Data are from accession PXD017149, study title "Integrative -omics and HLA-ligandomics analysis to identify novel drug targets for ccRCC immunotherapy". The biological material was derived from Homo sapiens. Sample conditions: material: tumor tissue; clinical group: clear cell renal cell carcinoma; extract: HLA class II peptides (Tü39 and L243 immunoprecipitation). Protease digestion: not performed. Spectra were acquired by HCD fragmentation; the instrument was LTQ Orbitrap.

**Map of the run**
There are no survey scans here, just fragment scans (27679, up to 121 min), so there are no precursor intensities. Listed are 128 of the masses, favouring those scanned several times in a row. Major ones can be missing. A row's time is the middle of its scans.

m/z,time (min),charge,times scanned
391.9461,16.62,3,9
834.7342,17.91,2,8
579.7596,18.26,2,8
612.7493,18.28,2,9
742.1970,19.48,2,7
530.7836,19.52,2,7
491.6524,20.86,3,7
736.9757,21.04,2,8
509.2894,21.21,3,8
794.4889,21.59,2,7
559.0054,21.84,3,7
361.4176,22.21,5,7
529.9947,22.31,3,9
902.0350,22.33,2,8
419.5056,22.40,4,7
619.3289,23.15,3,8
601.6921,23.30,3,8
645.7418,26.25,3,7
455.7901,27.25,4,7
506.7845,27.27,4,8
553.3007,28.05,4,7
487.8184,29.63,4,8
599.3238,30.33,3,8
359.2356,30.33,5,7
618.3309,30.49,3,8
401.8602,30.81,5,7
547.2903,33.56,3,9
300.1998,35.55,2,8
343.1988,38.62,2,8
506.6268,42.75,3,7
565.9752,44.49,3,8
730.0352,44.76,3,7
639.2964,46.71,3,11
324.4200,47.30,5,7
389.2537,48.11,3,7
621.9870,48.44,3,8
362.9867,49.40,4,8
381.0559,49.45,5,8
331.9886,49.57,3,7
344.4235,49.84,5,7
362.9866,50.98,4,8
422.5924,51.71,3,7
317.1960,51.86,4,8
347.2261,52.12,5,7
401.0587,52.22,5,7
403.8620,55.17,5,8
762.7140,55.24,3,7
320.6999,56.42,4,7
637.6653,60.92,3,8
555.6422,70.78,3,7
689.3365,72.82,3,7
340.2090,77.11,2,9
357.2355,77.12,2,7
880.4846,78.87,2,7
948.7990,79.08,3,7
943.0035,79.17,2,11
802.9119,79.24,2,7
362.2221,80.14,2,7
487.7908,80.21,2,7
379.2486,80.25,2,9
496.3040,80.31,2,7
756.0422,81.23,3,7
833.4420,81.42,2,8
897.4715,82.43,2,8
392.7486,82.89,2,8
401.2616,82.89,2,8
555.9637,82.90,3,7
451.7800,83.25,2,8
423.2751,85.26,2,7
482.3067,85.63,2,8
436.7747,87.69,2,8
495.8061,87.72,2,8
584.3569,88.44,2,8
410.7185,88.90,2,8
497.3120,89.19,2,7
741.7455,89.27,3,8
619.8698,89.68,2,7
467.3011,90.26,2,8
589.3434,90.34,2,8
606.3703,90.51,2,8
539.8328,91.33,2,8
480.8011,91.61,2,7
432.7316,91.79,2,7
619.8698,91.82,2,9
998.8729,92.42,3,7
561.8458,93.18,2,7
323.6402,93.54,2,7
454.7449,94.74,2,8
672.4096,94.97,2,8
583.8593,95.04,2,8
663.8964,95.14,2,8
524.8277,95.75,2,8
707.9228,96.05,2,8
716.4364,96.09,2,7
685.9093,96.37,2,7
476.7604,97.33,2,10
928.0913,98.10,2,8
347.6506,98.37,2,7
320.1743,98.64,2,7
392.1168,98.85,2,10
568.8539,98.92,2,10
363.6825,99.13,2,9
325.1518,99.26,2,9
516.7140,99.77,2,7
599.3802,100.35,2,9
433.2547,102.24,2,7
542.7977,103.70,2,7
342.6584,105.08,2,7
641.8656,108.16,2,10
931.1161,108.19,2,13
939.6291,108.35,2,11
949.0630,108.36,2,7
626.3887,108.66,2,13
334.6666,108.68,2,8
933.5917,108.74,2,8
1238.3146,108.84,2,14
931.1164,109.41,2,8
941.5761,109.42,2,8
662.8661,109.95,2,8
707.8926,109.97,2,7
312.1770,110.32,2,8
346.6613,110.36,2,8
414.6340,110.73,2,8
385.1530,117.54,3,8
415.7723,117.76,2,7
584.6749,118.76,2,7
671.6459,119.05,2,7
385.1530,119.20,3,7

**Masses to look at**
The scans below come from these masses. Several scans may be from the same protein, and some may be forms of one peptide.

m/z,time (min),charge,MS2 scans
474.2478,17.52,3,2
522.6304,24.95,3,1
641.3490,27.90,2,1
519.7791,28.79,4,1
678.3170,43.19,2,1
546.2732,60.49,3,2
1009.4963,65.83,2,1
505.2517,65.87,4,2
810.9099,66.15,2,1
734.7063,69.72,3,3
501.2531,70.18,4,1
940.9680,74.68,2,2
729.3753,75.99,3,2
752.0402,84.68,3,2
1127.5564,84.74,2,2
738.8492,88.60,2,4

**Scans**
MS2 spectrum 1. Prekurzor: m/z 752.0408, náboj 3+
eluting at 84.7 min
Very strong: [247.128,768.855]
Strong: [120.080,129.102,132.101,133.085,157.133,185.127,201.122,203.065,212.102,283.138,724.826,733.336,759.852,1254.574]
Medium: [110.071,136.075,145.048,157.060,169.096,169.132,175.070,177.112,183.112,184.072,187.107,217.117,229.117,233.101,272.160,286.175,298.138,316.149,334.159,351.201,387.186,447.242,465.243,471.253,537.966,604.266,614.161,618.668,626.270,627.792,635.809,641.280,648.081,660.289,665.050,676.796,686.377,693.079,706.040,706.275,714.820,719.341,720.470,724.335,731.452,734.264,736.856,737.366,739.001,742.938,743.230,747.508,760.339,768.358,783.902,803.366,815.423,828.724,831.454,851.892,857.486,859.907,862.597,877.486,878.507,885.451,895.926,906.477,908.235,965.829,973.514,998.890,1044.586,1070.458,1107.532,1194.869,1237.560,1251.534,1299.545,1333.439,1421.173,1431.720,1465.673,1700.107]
Assignment: ALTNAVAHVDDM[+15.9949]PNALSALSDL, probability 99%
Protein: Hemoglobin subunit alpha (HBA1, P69905) (or a close relative)
Annotation:
| m/z | ion |
|---|---|
| 110.071 | Imm-H |
| 132.101 | y1 |
| 157.133 | a2 |
| 185.127 | b2 |
| 229.117 | y2-H2O |
| 247.128 | y2 |
| 272.160 | ALS internal |
| 283.138 | PNA internal |
| 286.175 | b3 |
| 316.149 | y3-H2O |
| 334.159 | y3 |
| 387.186 | ALSD internal |
| 447.242 | y4 |
| 471.253 | b5 |
| 627.792 | b12^2+ |
| 724.335 | b14-H2O^2+ |
| 724.826 | b14-NH3^2+ |
| 733.336 | b14^2+ |
| 759.852 | b15-H2O^2+ |
| 760.339 | b15-NH3^2+ |
| 768.855 | b15^2+ |
| 859.907 | b17-H2O^2+ |
| 877.486 | b9 |
| 895.926 | b18-NH3^2+ |
| 1107.532 | b11 |
| 1254.574 | b12 |
| 1465.673 | b14 |

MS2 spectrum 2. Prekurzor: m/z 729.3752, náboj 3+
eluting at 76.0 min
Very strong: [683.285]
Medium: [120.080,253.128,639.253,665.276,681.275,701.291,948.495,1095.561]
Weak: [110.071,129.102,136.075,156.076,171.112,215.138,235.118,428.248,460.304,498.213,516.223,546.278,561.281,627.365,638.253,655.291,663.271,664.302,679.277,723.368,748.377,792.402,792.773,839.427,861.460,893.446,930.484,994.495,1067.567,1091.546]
Assignment: ALERMFLSFPTTKTYFPH, probability 99%
Protein: Hemoglobin subunit alpha (HBA1, P69905) (or a close relative)
Annotation:
| m/z | ion |
|---|---|
| 110.071 | Imm-H |
| 120.080 | Imm-F |
| 136.075 | Imm-Y |
| 156.076 | y1 |
| 235.118 | y2-H2O |
| 253.128 | y2 |
| 428.248 | PTTK internal |
| 546.278 | y9^2+ |
| 664.302 | y5 |
| 723.368 | parent-H2O^3+ |
| 748.377 | b6 |
| 792.402 | y6 |
| 861.460 | b7 |
| 893.446 | y7 |
| 930.484 | b8-H2O |
| 948.495 | b8 |
| 994.495 | y8 |
| 1067.567 | a9 |
| 1091.546 | y9 |
| 1095.561 | b9 |

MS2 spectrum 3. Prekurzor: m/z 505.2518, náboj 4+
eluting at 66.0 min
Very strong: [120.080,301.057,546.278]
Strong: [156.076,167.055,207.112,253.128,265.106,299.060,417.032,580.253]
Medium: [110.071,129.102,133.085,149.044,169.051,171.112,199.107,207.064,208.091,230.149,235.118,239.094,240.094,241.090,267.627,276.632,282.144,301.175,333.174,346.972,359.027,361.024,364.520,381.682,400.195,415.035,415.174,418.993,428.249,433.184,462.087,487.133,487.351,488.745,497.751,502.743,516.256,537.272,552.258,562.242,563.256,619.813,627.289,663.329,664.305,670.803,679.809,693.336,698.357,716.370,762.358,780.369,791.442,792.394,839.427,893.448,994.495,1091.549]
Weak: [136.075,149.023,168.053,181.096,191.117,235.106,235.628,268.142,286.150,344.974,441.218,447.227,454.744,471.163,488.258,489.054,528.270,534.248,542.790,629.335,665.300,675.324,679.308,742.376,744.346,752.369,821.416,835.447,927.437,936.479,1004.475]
Against scan 2, the neutral mass is about 168.13 Da lighter. Shared peaks include that scan's y1, y2, y5, y6, y7, y8, y9 and y9^2+. Moved by the same mass: that scan's b6 to 580.253 (b4 here), b7 to 693.336 (b5 here), b8 to 780.369 (b6 here), b9 to 927.437 (b7 here).
Assignment: ERM[+15.9949]FLSFPTTKTYFPH, probability 99%
Protein: Hemoglobin subunit alpha (HBA1, P69905) (or a close relative)
Annotation:
| m/z | ion |
|---|---|
| 110.071 | Imm-H |
| 120.080 | Imm-F |
| 136.075 | Imm-Y |
| 156.076 | y1 |
| 171.112 | PT-CO internal |
| 181.096 | PT-H2O internal |
| 199.107 | PT internal |
| 207.112 | SF-CO internal |
| 208.091 | b3-H2O^2+ |
| 230.149 | TK internal |
| 235.106 | SF internal |
| 235.118 | y2-H2O |
| 253.128 | y2 |
| 268.142 | b2-H2O |
| 286.150 | b2 |
| 364.520 | y9^3+ |
| 381.682 | b6-H2O^2+ |
| 400.195 | y3 |
| 415.174 | b3-H2O |
| 428.249 | PTTK internal |
| 433.184 | b3 |
| 447.227 | y7^2+ |
| 488.745 | y8-H2O^2+ |
| 497.751 | y8^2+ |
| 516.256 | b4-CH4SO |
| 537.272 | y9-H2O^2+ |
| 546.278 | y9^2+ |
| 552.258 | a4 |
| 562.242 | b4-H2O |
| 563.256 | y4 |
| 580.253 | b4 |
| 619.813 | y10^2+ |
| 629.335 | b5-CH4SO |
| 663.329 | y11^2+ |
| 664.305 | y5 |
| 675.324 | b5-H2O |
| 693.336 | b5 |
| 716.370 | b6-CH4SO |
| 752.369 | a6 |
| 762.358 | b6-H2O |
| 780.369 | b6 |
| 792.394 | y6 |
| 893.448 | y7 |
| 927.437 | b7 |
| 994.495 | y8 |
| 1091.549 | y9 |

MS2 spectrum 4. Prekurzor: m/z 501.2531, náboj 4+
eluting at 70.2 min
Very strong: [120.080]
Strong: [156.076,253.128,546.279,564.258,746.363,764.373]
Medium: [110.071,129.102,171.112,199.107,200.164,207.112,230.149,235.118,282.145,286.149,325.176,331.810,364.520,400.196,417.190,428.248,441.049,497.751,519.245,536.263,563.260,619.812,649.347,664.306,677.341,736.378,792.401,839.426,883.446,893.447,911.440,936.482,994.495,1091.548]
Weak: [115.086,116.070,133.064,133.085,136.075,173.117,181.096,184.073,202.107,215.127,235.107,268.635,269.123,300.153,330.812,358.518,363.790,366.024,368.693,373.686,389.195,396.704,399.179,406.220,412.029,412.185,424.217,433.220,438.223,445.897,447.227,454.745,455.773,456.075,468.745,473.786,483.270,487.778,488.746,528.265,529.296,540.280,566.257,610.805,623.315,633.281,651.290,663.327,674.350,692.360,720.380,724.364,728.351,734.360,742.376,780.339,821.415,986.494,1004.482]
Against scan 3, the neutral mass is about 15.99 Da lighter. Shared peaks include that scan's y7^2+, y8, y8^2+, y9, y9^2+, y9^3+, y10^2+ and y11^2+. Shifted by that mass: that scan's b3 to 417.190, b4 to 564.258, b5 to 677.341, b6 to 764.373, b7 to 911.440.
Assignment: ERMFLSFPTTKTYFPH, probability 99%
Protein: Hemoglobin subunit alpha (HBA1, P69905) (or a close relative)
Annotation:
| m/z | ion |
|---|---|
| 110.071 | Imm-H |
| 120.080 | Imm-F |
| 136.075 | Imm-Y |
| 156.076 | y1 |
| 171.112 | PT-CO internal |
| 181.096 | PT-H2O internal |
| 199.107 | PT internal |
| 207.112 | SF-CO internal |
| 230.149 | TK internal |
| 235.107 | SF internal |
| 235.118 | y2-H2O |
| 253.128 | y2 |
| 269.123 | b2-NH3 |
| 282.145 | PTT-H2O internal |
| 286.149 | b2 |
| 300.153 | PTT internal |
| 364.520 | y9^3+ |
| 373.686 | b6-H2O^2+ |
| 389.195 | a3 |
| 396.704 | y6^2+ |
| 399.179 | b3-H2O |
| 400.196 | y3 |
| 412.185 | TYF internal |
| 417.190 | b3 |
| 428.248 | PTTK internal |
| 438.223 | y7-H2O^2+ |
| 447.227 | y7^2+ |
| 488.746 | y8-H2O^2+ |
| 497.751 | y8^2+ |
| 529.296 | PTTKT internal |
| 536.263 | a4 |
| 540.280 | KTYF internal |
| 546.279 | y9^2+ |
| 563.260 | y4 |
| 564.258 | b4 |
| 610.805 | y10-H2O^2+ |
| 619.812 | y10^2+ |
| 649.347 | a5 |
| 663.327 | y11^2+ |
| 664.306 | y5 |
| 677.341 | b5 |
| 692.360 | PTTKTY internal |
| 736.378 | a6 |
| 746.363 | b6-H2O |
| 764.373 | b6 |
| 792.401 | y6 |
| 883.446 | a7 |
| 893.447 | y7 |
| 911.440 | b7 |
| 994.495 | y8 |
| 1091.548 | y9 |

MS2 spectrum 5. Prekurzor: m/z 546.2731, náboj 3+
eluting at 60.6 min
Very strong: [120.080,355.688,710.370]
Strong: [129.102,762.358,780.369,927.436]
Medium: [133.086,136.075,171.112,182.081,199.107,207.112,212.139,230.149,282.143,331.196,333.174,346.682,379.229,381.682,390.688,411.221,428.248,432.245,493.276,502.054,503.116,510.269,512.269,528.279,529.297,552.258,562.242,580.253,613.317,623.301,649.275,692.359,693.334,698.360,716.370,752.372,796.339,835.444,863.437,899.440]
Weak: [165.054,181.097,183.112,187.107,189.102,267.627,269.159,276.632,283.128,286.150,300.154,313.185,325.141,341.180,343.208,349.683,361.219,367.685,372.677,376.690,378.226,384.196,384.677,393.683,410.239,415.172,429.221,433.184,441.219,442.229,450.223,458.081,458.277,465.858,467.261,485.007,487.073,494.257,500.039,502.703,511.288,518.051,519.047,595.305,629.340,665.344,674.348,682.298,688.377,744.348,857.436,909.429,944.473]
Compared with scan 3, the neutral mass is about 381.18 Da lighter. Recurring here: that scan's b2, b3, b4, b5, b6 and b7. Moved by the same mass: scan 3's y4 to 182.081 (y1 here), y5 to 283.128 (y2 here), y6 to 411.221 (y3 here), y7 to 512.269 (y4 here), y8 to 613.317 (y5 here).
Assignment: ERM[+15.9949]FLSFPTTKTY, probability 99%
Protein: Hemoglobin subunit alpha (HBA1, P69905) (or a close relative)
Annotation:
| m/z | ion |
|---|---|
| 120.080 | Imm-F |
| 136.075 | Imm-Y |
| 171.112 | PT-CO internal |
| 181.097 | PT-H2O internal |
| 182.081 | y1 |
| 199.107 | PT internal |
| 212.139 | TK-H2O internal |
| 230.149 | TK internal |
| 282.143 | PTT-H2O internal |
| 283.128 | y2 |
| 286.150 | b2 |
| 300.154 | PTT internal |
| 313.185 | TTK-H2O internal |
| 331.196 | TTK internal |
| 346.682 | y6-H2O^2+ |
| 355.688 | y6^2+ |
| 381.682 | b6-H2O^2+ |
| 390.688 | b6^2+ |
| 411.221 | y3 |
| 415.172 | b3-H2O |
| 428.248 | PTTK internal |
| 429.221 | y7^2+ |
| 432.245 | TTKT internal |
| 433.184 | b3 |
| 494.257 | y4-H2O |
| 512.269 | y4 |
| 529.297 | PTTKT internal |
| 552.258 | a4 |
| 562.242 | b4-H2O |
| 580.253 | b4 |
| 595.305 | y5-H2O |
| 613.317 | y5 |
| 629.340 | b5-CH4SO |
| 665.344 | a5 |
| 692.359 | y6-H2O |
| 693.334 | b5 |
| 710.370 | y6 |
| 716.370 | b6-CH4SO |
| 752.372 | a6 |
| 762.358 | b6-H2O |
| 780.369 | b6 |
| 857.436 | y7 |
| 863.437 | b7-CH4SO |
| 899.440 | a7 |
| 909.429 | b7-H2O |
| 927.436 | b7 |
| 944.473 | y8 |

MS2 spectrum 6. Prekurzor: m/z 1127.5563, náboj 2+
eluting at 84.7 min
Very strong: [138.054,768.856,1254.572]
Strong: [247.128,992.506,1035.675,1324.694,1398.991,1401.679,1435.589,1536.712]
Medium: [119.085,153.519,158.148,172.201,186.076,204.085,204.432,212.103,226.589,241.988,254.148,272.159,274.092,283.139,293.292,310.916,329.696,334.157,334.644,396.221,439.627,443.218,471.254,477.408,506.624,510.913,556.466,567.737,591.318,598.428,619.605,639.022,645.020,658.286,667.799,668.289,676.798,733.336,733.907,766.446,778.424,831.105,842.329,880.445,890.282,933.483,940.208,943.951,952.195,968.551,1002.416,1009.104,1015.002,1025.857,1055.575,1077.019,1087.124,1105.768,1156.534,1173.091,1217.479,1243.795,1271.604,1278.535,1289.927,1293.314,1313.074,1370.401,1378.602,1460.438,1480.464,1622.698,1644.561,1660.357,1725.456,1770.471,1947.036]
Same neutral mass as scan 1, in a different charge state and at about the same time. Shared peaks include scan 1's b5, b12, b14^2+, b15^2+, y2 and y3.
Assignment: ALTNAVAHVDDM[+15.9949]PNALSALSDL, probability 90%
Protein: Hemoglobin subunit alpha (HBA1, P69905) (or a close relative)
Annotation:
| m/z | ion |
|---|---|
| 247.128 | y2 |
| 334.157 | y3 |
| 471.254 | b5 |
| 667.799 | b13-NH3^2+ |
| 733.336 | b14^2+ |
| 768.856 | b15^2+ |
| 778.424 | b8 |
| 992.506 | b10 |
| 1254.572 | b12 |
| 1536.712 | b15 |

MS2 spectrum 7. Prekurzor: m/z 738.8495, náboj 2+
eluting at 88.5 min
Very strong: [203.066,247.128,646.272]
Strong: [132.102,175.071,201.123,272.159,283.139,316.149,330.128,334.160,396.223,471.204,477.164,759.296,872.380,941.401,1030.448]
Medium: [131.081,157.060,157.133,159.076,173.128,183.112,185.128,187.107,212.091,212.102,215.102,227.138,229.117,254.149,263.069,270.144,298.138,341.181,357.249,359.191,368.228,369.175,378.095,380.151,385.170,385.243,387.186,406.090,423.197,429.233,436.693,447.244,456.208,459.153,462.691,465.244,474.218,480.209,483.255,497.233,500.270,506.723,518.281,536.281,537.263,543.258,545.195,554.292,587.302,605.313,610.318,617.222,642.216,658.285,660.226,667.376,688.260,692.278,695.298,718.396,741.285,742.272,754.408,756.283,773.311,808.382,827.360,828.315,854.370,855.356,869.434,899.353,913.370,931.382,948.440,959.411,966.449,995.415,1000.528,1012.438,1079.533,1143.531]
Compared with scan 6, this peptide measures about 777.41 Da lighter. The peaks in common include scan 6's y2 and y3. Shifted by that mass: scan 6's b12 to 477.164 (b4 here), b15 to 759.296 (b7 here).
Assignment: VDDM[+15.9949]PNALSALSDL, probability 99%
Protein: Hemoglobin subunit alpha (HBA1, P69905) (or a close relative)
Annotation:
| m/z | ion |
|---|---|
| 132.102 | y1 |
| 187.107 | a2 |
| 215.102 | b2 |
| 229.117 | y2-H2O |
| 247.128 | y2 |
| 254.149 | ALS-H2O internal |
| 272.159 | ALS internal |
| 283.139 | PNA internal |
| 316.149 | y3-H2O |
| 330.128 | b3 |
| 334.160 | y3 |
| 359.191 | SALS internal |
| 378.095 | DDM[+15.9949] internal |
| 385.243 | LSAL internal |
| 387.186 | ALSD internal |
| 396.223 | PNAL internal |
| 429.233 | y4-H2O |
| 447.244 | y4 |
| 459.153 | b4-H2O |
| 477.164 | b4 |
| 483.255 | PNALS internal |
| 500.270 | y5-H2O |
| 518.281 | y5 |
| 554.292 | PNALSA internal |
| 587.302 | y6-H2O |
| 605.313 | y6 |
| 688.260 | b6 |
| 695.298 | b7-CH4SO |
| 718.396 | y7 |
| 741.285 | b7-H2O |
| 742.272 | b7-NH3 |
| 759.296 | b7 |
| 808.382 | b8-CH4SO |
| 854.370 | b8-H2O |
| 855.356 | b8-NH3 |
| 872.380 | b8 |
| 941.401 | b9-H2O |
| 959.411 | b9 |
| 966.449 | b10-CH4SO |
| 1000.528 | y10 |
| 1012.438 | b10-H2O |
| 1030.448 | b10 |
| 1079.533 | b11-CH4SO |
| 1143.531 | b11 |

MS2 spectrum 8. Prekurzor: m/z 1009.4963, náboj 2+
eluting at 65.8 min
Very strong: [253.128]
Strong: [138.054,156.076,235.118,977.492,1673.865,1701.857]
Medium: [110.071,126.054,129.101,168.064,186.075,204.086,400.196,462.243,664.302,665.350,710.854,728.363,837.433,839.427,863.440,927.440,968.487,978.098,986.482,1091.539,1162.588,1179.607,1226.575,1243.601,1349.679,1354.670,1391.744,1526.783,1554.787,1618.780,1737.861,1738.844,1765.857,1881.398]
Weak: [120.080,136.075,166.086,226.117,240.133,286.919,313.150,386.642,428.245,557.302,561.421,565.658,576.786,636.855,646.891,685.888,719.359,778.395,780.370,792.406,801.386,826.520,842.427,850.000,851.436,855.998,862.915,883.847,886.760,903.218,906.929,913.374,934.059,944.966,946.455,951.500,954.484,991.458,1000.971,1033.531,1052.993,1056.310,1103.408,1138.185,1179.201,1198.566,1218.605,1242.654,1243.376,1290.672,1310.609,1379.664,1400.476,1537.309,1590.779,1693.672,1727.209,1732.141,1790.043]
The same neutral mass as scan 3, in a different charge state and at about the same time. Shared peaks include that scan's b6, b7, y1, y2, y3, y5, y6 and y9.
Assignment: ERM[+15.9949]FLSFPTTKTYFPH, probability 99%
Protein: Hemoglobin subunit alpha (HBA1, P69905) (or a close relative)
Annotation:
| m/z | ion |
|---|---|
| 110.071 | Imm-H |
| 120.080 | Imm-F |
| 136.075 | Imm-Y |
| 156.076 | y1 |
| 235.118 | y2-H2O |
| 253.128 | y2 |
| 400.196 | y3 |
| 428.245 | PTTK internal |
| 664.302 | y5 |
| 710.854 | y12-H2O^2+ |
| 719.359 | b12-H2O^2+ |
| 728.363 | b12^2+ |
| 780.370 | b6 |
| 792.406 | y6 |
| 801.386 | b13-NH3^2+ |
| 863.440 | b7-CH4SO |
| 927.440 | b7 |
| 944.966 | y15^2+ |
| 977.492 | parent-CH4SO^2+ |
| 1000.971 | parent-NH3^2+ |
| 1091.539 | y9 |
| 1162.588 | b10-CH4SO |
| 1226.575 | b10 |
| 1290.672 | b11-CH4SO |
| 1354.670 | b11 |
| 1554.787 | b13-CH4SO |
| 1590.779 | a13 |
| 1618.780 | b13 |
| 1701.857 | b14-CH4SO |
| 1737.861 | a14 |
| 1765.857 | b14 |

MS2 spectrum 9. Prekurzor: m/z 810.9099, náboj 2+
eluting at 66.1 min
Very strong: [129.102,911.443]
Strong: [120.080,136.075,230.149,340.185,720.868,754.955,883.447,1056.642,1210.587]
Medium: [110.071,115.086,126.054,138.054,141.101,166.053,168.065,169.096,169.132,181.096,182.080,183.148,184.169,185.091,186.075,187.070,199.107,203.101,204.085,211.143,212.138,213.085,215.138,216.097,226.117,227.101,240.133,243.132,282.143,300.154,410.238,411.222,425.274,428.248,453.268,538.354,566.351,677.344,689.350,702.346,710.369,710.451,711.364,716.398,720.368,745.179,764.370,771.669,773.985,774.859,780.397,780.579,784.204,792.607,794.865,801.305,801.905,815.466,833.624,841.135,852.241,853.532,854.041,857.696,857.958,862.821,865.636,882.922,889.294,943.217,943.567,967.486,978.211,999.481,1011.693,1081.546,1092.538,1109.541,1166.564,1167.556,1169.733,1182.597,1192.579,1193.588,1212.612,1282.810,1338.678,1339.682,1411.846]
Compared with scan 5, this peptide measures about 15.99 Da lighter. Shared peaks include that scan's y1, y3 and y6. Shifted by that mass: that scan's b5 to 677.344, b6 to 764.370, b7 to 911.443.
Assignment: ERMFLSFPTTKTY, probability 98%
Protein: Hemoglobin subunit alpha (HBA1, P69905) (or a close relative)
Annotation:
| m/z | ion |
|---|---|
| 120.080 | Imm-F |
| 136.075 | Imm-Y |
| 182.080 | y1 |
| 282.143 | PTT-H2O internal |
| 300.154 | PTT internal |
| 411.222 | y3 |
| 428.248 | PTTK internal |
| 677.344 | b5 |
| 710.369 | y6 |
| 711.364 | b12-H2O^2+ |
| 720.368 | b12^2+ |
| 720.868 | b12^2+ 13C |
| 764.370 | b6 |
| 801.905 | parent-H2O^2+ |
| 883.447 | a7 |
| 911.443 | b7 |
| 1081.546 | a9 |
| 1109.541 | b9 |
| 1182.597 | a10 |
| 1192.579 | b10-H2O |
| 1193.588 | b10-H2O 13C |
| 1210.587 | b10 |
| 1338.678 | b11 |
| 1339.682 | b11 13C |
Apparently also in the isolation window: IPEIIIKVRGTQVVG (2+), giving b2 211.143, b3 340.185, b4 453.268, b5 566.351, y7 716.398, y8 815.466, y9 943.567, y10 1056.642, y11 1169.733, y12 1282.810

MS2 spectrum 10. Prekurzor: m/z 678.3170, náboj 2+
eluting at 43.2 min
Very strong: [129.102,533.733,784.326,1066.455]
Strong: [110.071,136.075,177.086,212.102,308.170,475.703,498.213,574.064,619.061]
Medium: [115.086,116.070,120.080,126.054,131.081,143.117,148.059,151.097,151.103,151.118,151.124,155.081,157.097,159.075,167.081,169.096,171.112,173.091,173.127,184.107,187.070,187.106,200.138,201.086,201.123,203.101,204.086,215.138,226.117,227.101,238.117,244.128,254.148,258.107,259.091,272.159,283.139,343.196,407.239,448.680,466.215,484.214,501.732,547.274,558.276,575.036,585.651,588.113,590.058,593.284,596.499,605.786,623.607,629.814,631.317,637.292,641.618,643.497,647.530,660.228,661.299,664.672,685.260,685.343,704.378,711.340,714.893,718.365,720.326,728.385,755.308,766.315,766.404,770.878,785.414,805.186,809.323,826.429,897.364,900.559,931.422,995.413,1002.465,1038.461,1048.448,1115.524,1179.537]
Assignment: VAHVDDM[+15.9949]PNALSA, probability 99%
Protein: Hemoglobin subunit alpha (HBA1, P69905) (or a close relative)
Annotation:
| m/z | ion |
|---|---|
| 110.071 | Imm-H |
| 143.117 | a2 |
| 159.075 | y2-H2O |
| 171.112 | b2 |
| 177.086 | y2 |
| 272.159 | y3-H2O |
| 283.139 | PNA internal |
| 308.170 | b3 |
| 343.196 | y4-H2O |
| 407.239 | b4 |
| 498.213 | b9^2+ |
| 533.733 | b10^2+ |
| 637.292 | b6 |
| 720.326 | b7-CH4SO |
| 766.315 | b7-H2O |
| 784.326 | b7 |
| 931.422 | b9-CH4SO |
| 995.413 | b9 |
| 1002.465 | b10-CH4SO |
| 1038.461 | a10 |
| 1048.448 | y10 |
| 1066.455 | b10 |
| 1179.537 | b11 |

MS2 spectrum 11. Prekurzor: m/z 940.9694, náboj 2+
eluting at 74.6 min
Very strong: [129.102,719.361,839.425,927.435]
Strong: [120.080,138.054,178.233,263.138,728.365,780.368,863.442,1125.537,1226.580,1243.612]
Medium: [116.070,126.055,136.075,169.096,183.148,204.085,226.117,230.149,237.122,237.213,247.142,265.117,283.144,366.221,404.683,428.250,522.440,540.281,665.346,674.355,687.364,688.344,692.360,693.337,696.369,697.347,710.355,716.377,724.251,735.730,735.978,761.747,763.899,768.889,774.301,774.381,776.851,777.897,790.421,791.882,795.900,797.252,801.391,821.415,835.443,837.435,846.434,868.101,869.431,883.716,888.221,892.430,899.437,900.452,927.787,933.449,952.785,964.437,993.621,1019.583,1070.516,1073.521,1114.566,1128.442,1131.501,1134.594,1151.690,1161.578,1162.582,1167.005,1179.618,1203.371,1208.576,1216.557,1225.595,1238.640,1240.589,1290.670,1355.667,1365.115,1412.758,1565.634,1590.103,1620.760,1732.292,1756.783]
Compared with scan 8, this peptide measures about 137.05 Da lighter. Shared peaks include scan 8's b6, b7, b10 and b12^2+. Shifted by that mass: scan 8's y2 to 116.070 (y1 here), y3 to 263.138 (y2 here).
Assignment: ERM[+15.9949]FLSFPTTKTYFP, probability 98%
Protein: Hemoglobin subunit alpha (HBA1, P69905) (or a close relative)
Annotation:
| m/z | ion |
|---|---|
| 116.070 | y1 |
| 120.080 | Imm-F |
| 136.075 | Imm-Y |
| 263.138 | y2 |
| 428.250 | PTTK internal |
| 540.281 | KTYF internal |
| 692.360 | PTTKTY internal |
| 693.337 | b5 |
| 719.361 | b12-H2O^2+ |
| 728.365 | b12^2+ |
| 780.368 | b6 |
| 801.391 | b13-NH3^2+ |
| 839.425 | y7-H2O |
| 863.442 | b7-CH4SO |
| 899.437 | a7 |
| 927.435 | b7 |
| 1125.537 | b9 |
| 1162.582 | b10-CH4SO |
| 1208.576 | b10-H2O |
| 1226.580 | b10 |
| 1290.670 | b11-CH4SO |

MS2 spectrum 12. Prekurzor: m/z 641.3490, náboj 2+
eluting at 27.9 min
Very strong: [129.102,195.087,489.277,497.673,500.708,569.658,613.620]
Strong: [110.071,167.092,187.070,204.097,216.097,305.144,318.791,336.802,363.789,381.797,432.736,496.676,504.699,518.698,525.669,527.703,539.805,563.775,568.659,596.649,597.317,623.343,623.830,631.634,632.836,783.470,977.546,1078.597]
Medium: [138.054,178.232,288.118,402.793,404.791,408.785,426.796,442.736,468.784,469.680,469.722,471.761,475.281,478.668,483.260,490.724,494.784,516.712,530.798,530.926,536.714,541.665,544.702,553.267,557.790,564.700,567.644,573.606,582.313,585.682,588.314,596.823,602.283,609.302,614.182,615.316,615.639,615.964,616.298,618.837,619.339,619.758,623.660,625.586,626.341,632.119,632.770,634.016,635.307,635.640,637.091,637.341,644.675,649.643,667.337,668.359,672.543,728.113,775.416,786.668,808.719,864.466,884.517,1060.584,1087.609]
Assignment: GHGKKVADALTNA, probability 90%
Protein: Hemoglobin subunit alpha (HBA1, P69905) (or a close relative)
Annotation:
| m/z | ion |
|---|---|
| 110.071 | Imm-H |
| 167.092 | a2 |
| 187.070 | y2-NH3 |
| 195.087 | b2 |
| 204.097 | y2 |
| 288.118 | y3-NH3 |
| 305.144 | y3 |
| 432.736 | b9^2+ |
| 489.277 | b10^2+ |
| 530.798 | b11-H2O^2+ |
| 539.805 | b11^2+ |
| 588.314 | b12-NH3^2+ |
| 596.823 | b12^2+ |
| 632.836 | parent-NH3^2+ |
| 775.416 | b8-H2O |
| 864.466 | b9 |
| 977.546 | b10 |
| 1060.584 | b11-H2O |
| 1078.597 | b11 |
| 1087.609 | y11 |

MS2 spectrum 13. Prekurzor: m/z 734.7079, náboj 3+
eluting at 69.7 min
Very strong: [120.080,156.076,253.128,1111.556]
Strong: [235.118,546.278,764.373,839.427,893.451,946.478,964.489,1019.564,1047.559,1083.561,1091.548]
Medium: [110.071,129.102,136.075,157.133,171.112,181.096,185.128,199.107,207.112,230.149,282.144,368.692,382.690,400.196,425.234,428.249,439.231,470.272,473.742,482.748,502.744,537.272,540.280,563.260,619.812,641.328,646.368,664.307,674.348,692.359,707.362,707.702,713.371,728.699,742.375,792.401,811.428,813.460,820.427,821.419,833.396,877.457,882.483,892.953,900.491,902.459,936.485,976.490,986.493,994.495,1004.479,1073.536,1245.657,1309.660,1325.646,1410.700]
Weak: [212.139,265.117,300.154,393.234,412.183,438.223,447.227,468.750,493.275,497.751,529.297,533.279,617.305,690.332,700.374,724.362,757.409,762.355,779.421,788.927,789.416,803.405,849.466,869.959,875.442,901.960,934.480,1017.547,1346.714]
Relative to scan 2, this peptide measures about 16.00 Da heavier. Recurring here: scan 2's y1, y2, y5, y6, y7, y8, y9 and y9^2+. Moved by the same mass: that scan's b6 to 764.373, b7 to 877.457, b8 to 964.489, b9 to 1111.556.
Assignment: ALERM[+15.9949]FLSFPTTKTYFPH, probability 99%
Protein: Hemoglobin subunit alpha (HBA1, P69905) (or a close relative)
Annotation:
| m/z | ion |
|---|---|
| 110.071 | Imm-H |
| 120.080 | Imm-F |
| 136.075 | Imm-Y |
| 156.076 | y1 |
| 157.133 | a2 |
| 171.112 | PT-CO internal |
| 181.096 | PT-H2O internal |
| 185.128 | b2 |
| 199.107 | PT internal |
| 212.139 | TK-H2O internal |
| 230.149 | TK internal |
| 235.118 | y2-H2O |
| 253.128 | y2 |
| 265.117 | TY internal |
| 300.154 | b5-H2O^2+ |
| 382.690 | b6^2+ |
| 400.196 | y3 |
| 412.183 | TYF internal |
| 428.249 | PTTK internal |
| 438.223 | y7-H2O^2+ |
| 439.231 | b7^2+ |
| 447.227 | y7^2+ |
| 470.272 | b4 |
| 473.742 | b8-H2O^2+ |
| 482.748 | b8^2+ |
| 497.751 | y8^2+ |
| 529.297 | PTTKT internal |
| 537.272 | y9-H2O^2+ |
| 540.280 | KTYF internal |
| 546.278 | y9^2+ |
| 563.260 | y4 |
| 617.305 | b5 |
| 619.812 | y10^2+ |
| 664.307 | y5 |
| 692.359 | PTTKTY internal |
| 700.374 | b6-CH4SO |
| 713.371 | parent-CH4SO^3+ |
| 728.699 | parent-H2O^3+ |
| 764.373 | b6 |
| 792.401 | y6 |
| 811.428 | b14-H2O^2+ |
| 813.460 | b7-CH4SO |
| 820.427 | b14^2+ |
| 849.466 | a7 |
| 875.442 | y7-H2O |
| 877.457 | b7 |
| 892.953 | b15-H2O^2+ |
| 893.451 | y7 |
| 900.491 | b8-CH4SO |
| 901.960 | b15^2+ |
| 902.459 | b15^2+ 13C |
| 946.478 | b8-H2O |
| 964.489 | b8 |
| 976.490 | y8-H2O |
| 994.495 | y8 |
| 1047.559 | b9-CH4SO |
| 1073.536 | y9-H2O |
| 1083.561 | a9 |
| 1091.548 | y9 |
| 1111.556 | b9 |
| 1245.657 | b11-CH4SO |
| 1309.660 | b11 |
| 1325.646 | y11 |
| 1346.714 | b12-CH4SO |
| 1410.700 | b12 |

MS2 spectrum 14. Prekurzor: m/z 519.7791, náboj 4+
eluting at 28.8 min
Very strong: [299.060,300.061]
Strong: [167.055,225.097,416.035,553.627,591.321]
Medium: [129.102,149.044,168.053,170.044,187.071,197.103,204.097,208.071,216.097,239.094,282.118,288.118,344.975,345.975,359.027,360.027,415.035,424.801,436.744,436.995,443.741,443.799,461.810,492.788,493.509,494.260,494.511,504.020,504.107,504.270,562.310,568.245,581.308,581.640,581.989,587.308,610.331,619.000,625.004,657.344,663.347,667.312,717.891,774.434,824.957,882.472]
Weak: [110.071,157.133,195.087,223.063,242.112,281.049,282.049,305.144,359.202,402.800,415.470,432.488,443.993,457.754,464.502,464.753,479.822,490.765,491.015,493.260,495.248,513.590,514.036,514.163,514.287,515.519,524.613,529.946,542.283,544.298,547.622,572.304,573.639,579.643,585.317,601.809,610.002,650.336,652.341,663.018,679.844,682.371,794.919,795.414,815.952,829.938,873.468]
Against scan 12, the neutral mass is about 794.40 Da heavier. Recurring here: scan 12's y2 and y3. Shifted by that mass, divided by the ion's charge: scan 12's b9^2+ to 829.938 (b17^2+ here).
Assignment: SHGSAQVKGHGKKVADALTNA, probability 99%
Protein: Hemoglobin subunit alpha (HBA1, P69905) (or a close relative)
Annotation:
| m/z | ion |
|---|---|
| 110.071 | Imm-H |
| 187.071 | y2-NH3 |
| 197.103 | a2 |
| 204.097 | y2 |
| 216.097 | GSA internal |
| 225.097 | b2 |
| 282.118 | b3 |
| 288.118 | y3-NH3 |
| 305.144 | y3 |
| 495.248 | b10^2+ |
| 515.519 | parent-NH3^4+ |
| 529.946 | b16^3+ |
| 553.627 | b17^3+ |
| 568.245 | b6 |
| 591.321 | b18^3+ |
| 625.004 | b19^3+ |
| 663.018 | b20^3+ |
| 667.312 | b7 |
| 795.414 | b8 |
| 829.938 | b17^2+ |

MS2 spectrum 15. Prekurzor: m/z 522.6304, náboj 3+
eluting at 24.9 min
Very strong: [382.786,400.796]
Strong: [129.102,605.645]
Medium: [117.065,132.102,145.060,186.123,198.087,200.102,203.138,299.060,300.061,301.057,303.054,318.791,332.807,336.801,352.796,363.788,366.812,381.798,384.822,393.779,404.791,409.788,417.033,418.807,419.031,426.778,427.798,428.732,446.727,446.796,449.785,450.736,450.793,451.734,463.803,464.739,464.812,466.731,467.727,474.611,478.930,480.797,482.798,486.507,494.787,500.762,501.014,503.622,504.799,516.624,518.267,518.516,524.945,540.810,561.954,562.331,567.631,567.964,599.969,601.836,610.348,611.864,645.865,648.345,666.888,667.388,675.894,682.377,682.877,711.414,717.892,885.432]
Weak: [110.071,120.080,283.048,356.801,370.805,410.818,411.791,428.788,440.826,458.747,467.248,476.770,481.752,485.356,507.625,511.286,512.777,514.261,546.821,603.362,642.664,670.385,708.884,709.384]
Assignment: GSAQVKGHGKKVADAL, probability 90%
Protein: Hemoglobin subunit alpha (HBA1, P69905) (or a close relative)
Annotation:
| m/z | ion |
|---|---|
| 110.071 | Imm-H |
| 117.065 | a2 |
| 132.102 | y1 |
| 145.060 | b2 |
| 198.087 | b3-H2O |
| 203.138 | y2 |
| 467.248 | b10-NH3^2+ |
| 474.611 | y14^3+ |
| 503.622 | y15^3+ |
| 516.624 | parent-H2O^3+ |
| 562.331 | y11^2+ |
| 611.864 | y12^2+ |
| 666.888 | y13-H2O^2+ |
| 675.894 | y13^2+ |
| 682.377 | b14^2+ |
| 682.877 | b14^2+ 13C |
| 708.884 | b15-H2O^2+ |
| 709.384 | b15-NH3^2+ |
| 711.414 | y14^2+ |
| 717.892 | b15^2+ |

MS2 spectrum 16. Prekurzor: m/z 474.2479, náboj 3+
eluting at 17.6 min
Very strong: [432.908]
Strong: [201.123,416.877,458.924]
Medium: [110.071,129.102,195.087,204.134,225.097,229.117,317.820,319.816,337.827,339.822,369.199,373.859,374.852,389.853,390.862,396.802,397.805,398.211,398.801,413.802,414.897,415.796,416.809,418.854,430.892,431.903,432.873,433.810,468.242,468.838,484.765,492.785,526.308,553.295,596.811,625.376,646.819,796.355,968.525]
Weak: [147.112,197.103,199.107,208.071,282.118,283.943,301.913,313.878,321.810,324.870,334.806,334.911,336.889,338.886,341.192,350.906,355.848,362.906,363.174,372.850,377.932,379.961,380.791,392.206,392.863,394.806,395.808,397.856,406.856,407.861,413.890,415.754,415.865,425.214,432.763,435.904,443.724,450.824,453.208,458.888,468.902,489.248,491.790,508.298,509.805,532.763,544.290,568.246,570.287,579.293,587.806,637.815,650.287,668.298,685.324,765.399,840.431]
Assignment: DLSHGSAQVKGHGK, probability 99%
Protein: Hemoglobin subunit alpha (HBA1, P69905) (or a close relative)
Annotation:
| m/z | ion |
|---|---|
| 110.071 | Imm-H |
| 129.102 | y1-H2O |
| 147.112 | y1 |
| 201.123 | a2 |
| 204.134 | y2 |
| 229.117 | b2 |
| 282.118 | SHG internal |
| 341.192 | y3 |
| 369.199 | y11^3+ |
| 398.211 | y4 |
| 425.214 | a4 |
| 435.904 | y13^3+ |
| 453.208 | b4 |
| 468.242 | parent-H2O^3+ |
| 484.765 | y10^2+ |
| 526.308 | y5 |
| 544.290 | y11-H2O^2+ |
| 553.295 | y11^2+ |
| 587.806 | y12-H2O^2+ |
| 596.811 | y12^2+ |
| 625.376 | y6 |
| 637.815 | b13^2+ |
| 650.287 | b7-H2O |
| 668.298 | b7 |
| 796.355 | b8 |
| 968.525 | y10 |

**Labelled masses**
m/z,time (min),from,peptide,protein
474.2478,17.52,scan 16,DLSHGSAQVKGHGK,HBA1 (or a close relative)
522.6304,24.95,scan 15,GSAQVKGHGKKVADAL,HBA1 (or a close relative)
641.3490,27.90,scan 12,GHGKKVADALTNA,HBA1 (or a close relative)
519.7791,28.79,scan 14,SHGSAQVKGHGKKVADALTNA,HBA1 (or a close relative)
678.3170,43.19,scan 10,VAHVDDM[+15.9949]PNALSA,HBA1 (or a close relative)
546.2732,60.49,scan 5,ERM[+15.9949]FLSFPTTKTY,HBA1 (or a close relative)
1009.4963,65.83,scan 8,ERM[+15.9949]FLSFPTTKTYFPH,HBA1 (or a close relative)
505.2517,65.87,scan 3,ERM[+15.9949]FLSFPTTKTYFPH,HBA1 (or a close relative)
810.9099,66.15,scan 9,ERMFLSFPTTKTY,HBA1 (or a close relative)
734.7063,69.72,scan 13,ALERM[+15.9949]FLSFPTTKTYFPH,HBA1 (or a close relative)
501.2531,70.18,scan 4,ERMFLSFPTTKTYFPH,HBA1 (or a close relative)
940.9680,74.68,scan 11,ERM[+15.9949]FLSFPTTKTYFP,HBA1 (or a close relative)
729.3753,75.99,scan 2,ALERMFLSFPTTKTYFPH,HBA1 (or a close relative)
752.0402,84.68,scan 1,ALTNAVAHVDDM[+15.9949]PNALSALSDL,HBA1 (or a close relative)
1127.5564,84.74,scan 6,ALTNAVAHVDDM[+15.9949]PNALSALSDL,HBA1 (or a close relative)
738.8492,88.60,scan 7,VDDM[+15.9949]PNALSALSDL,HBA1 (or a close relative)

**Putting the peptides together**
- Scans 1, 2, 3, 4, 5, 6, 7, 8, 9, 10, 11, 12, 13, 14, 15 and 16: 11 peptides of Hemoglobin subunit alpha (HBA1, P69905). These scans cover residues 29-46 and 48-87 of its 142 residues.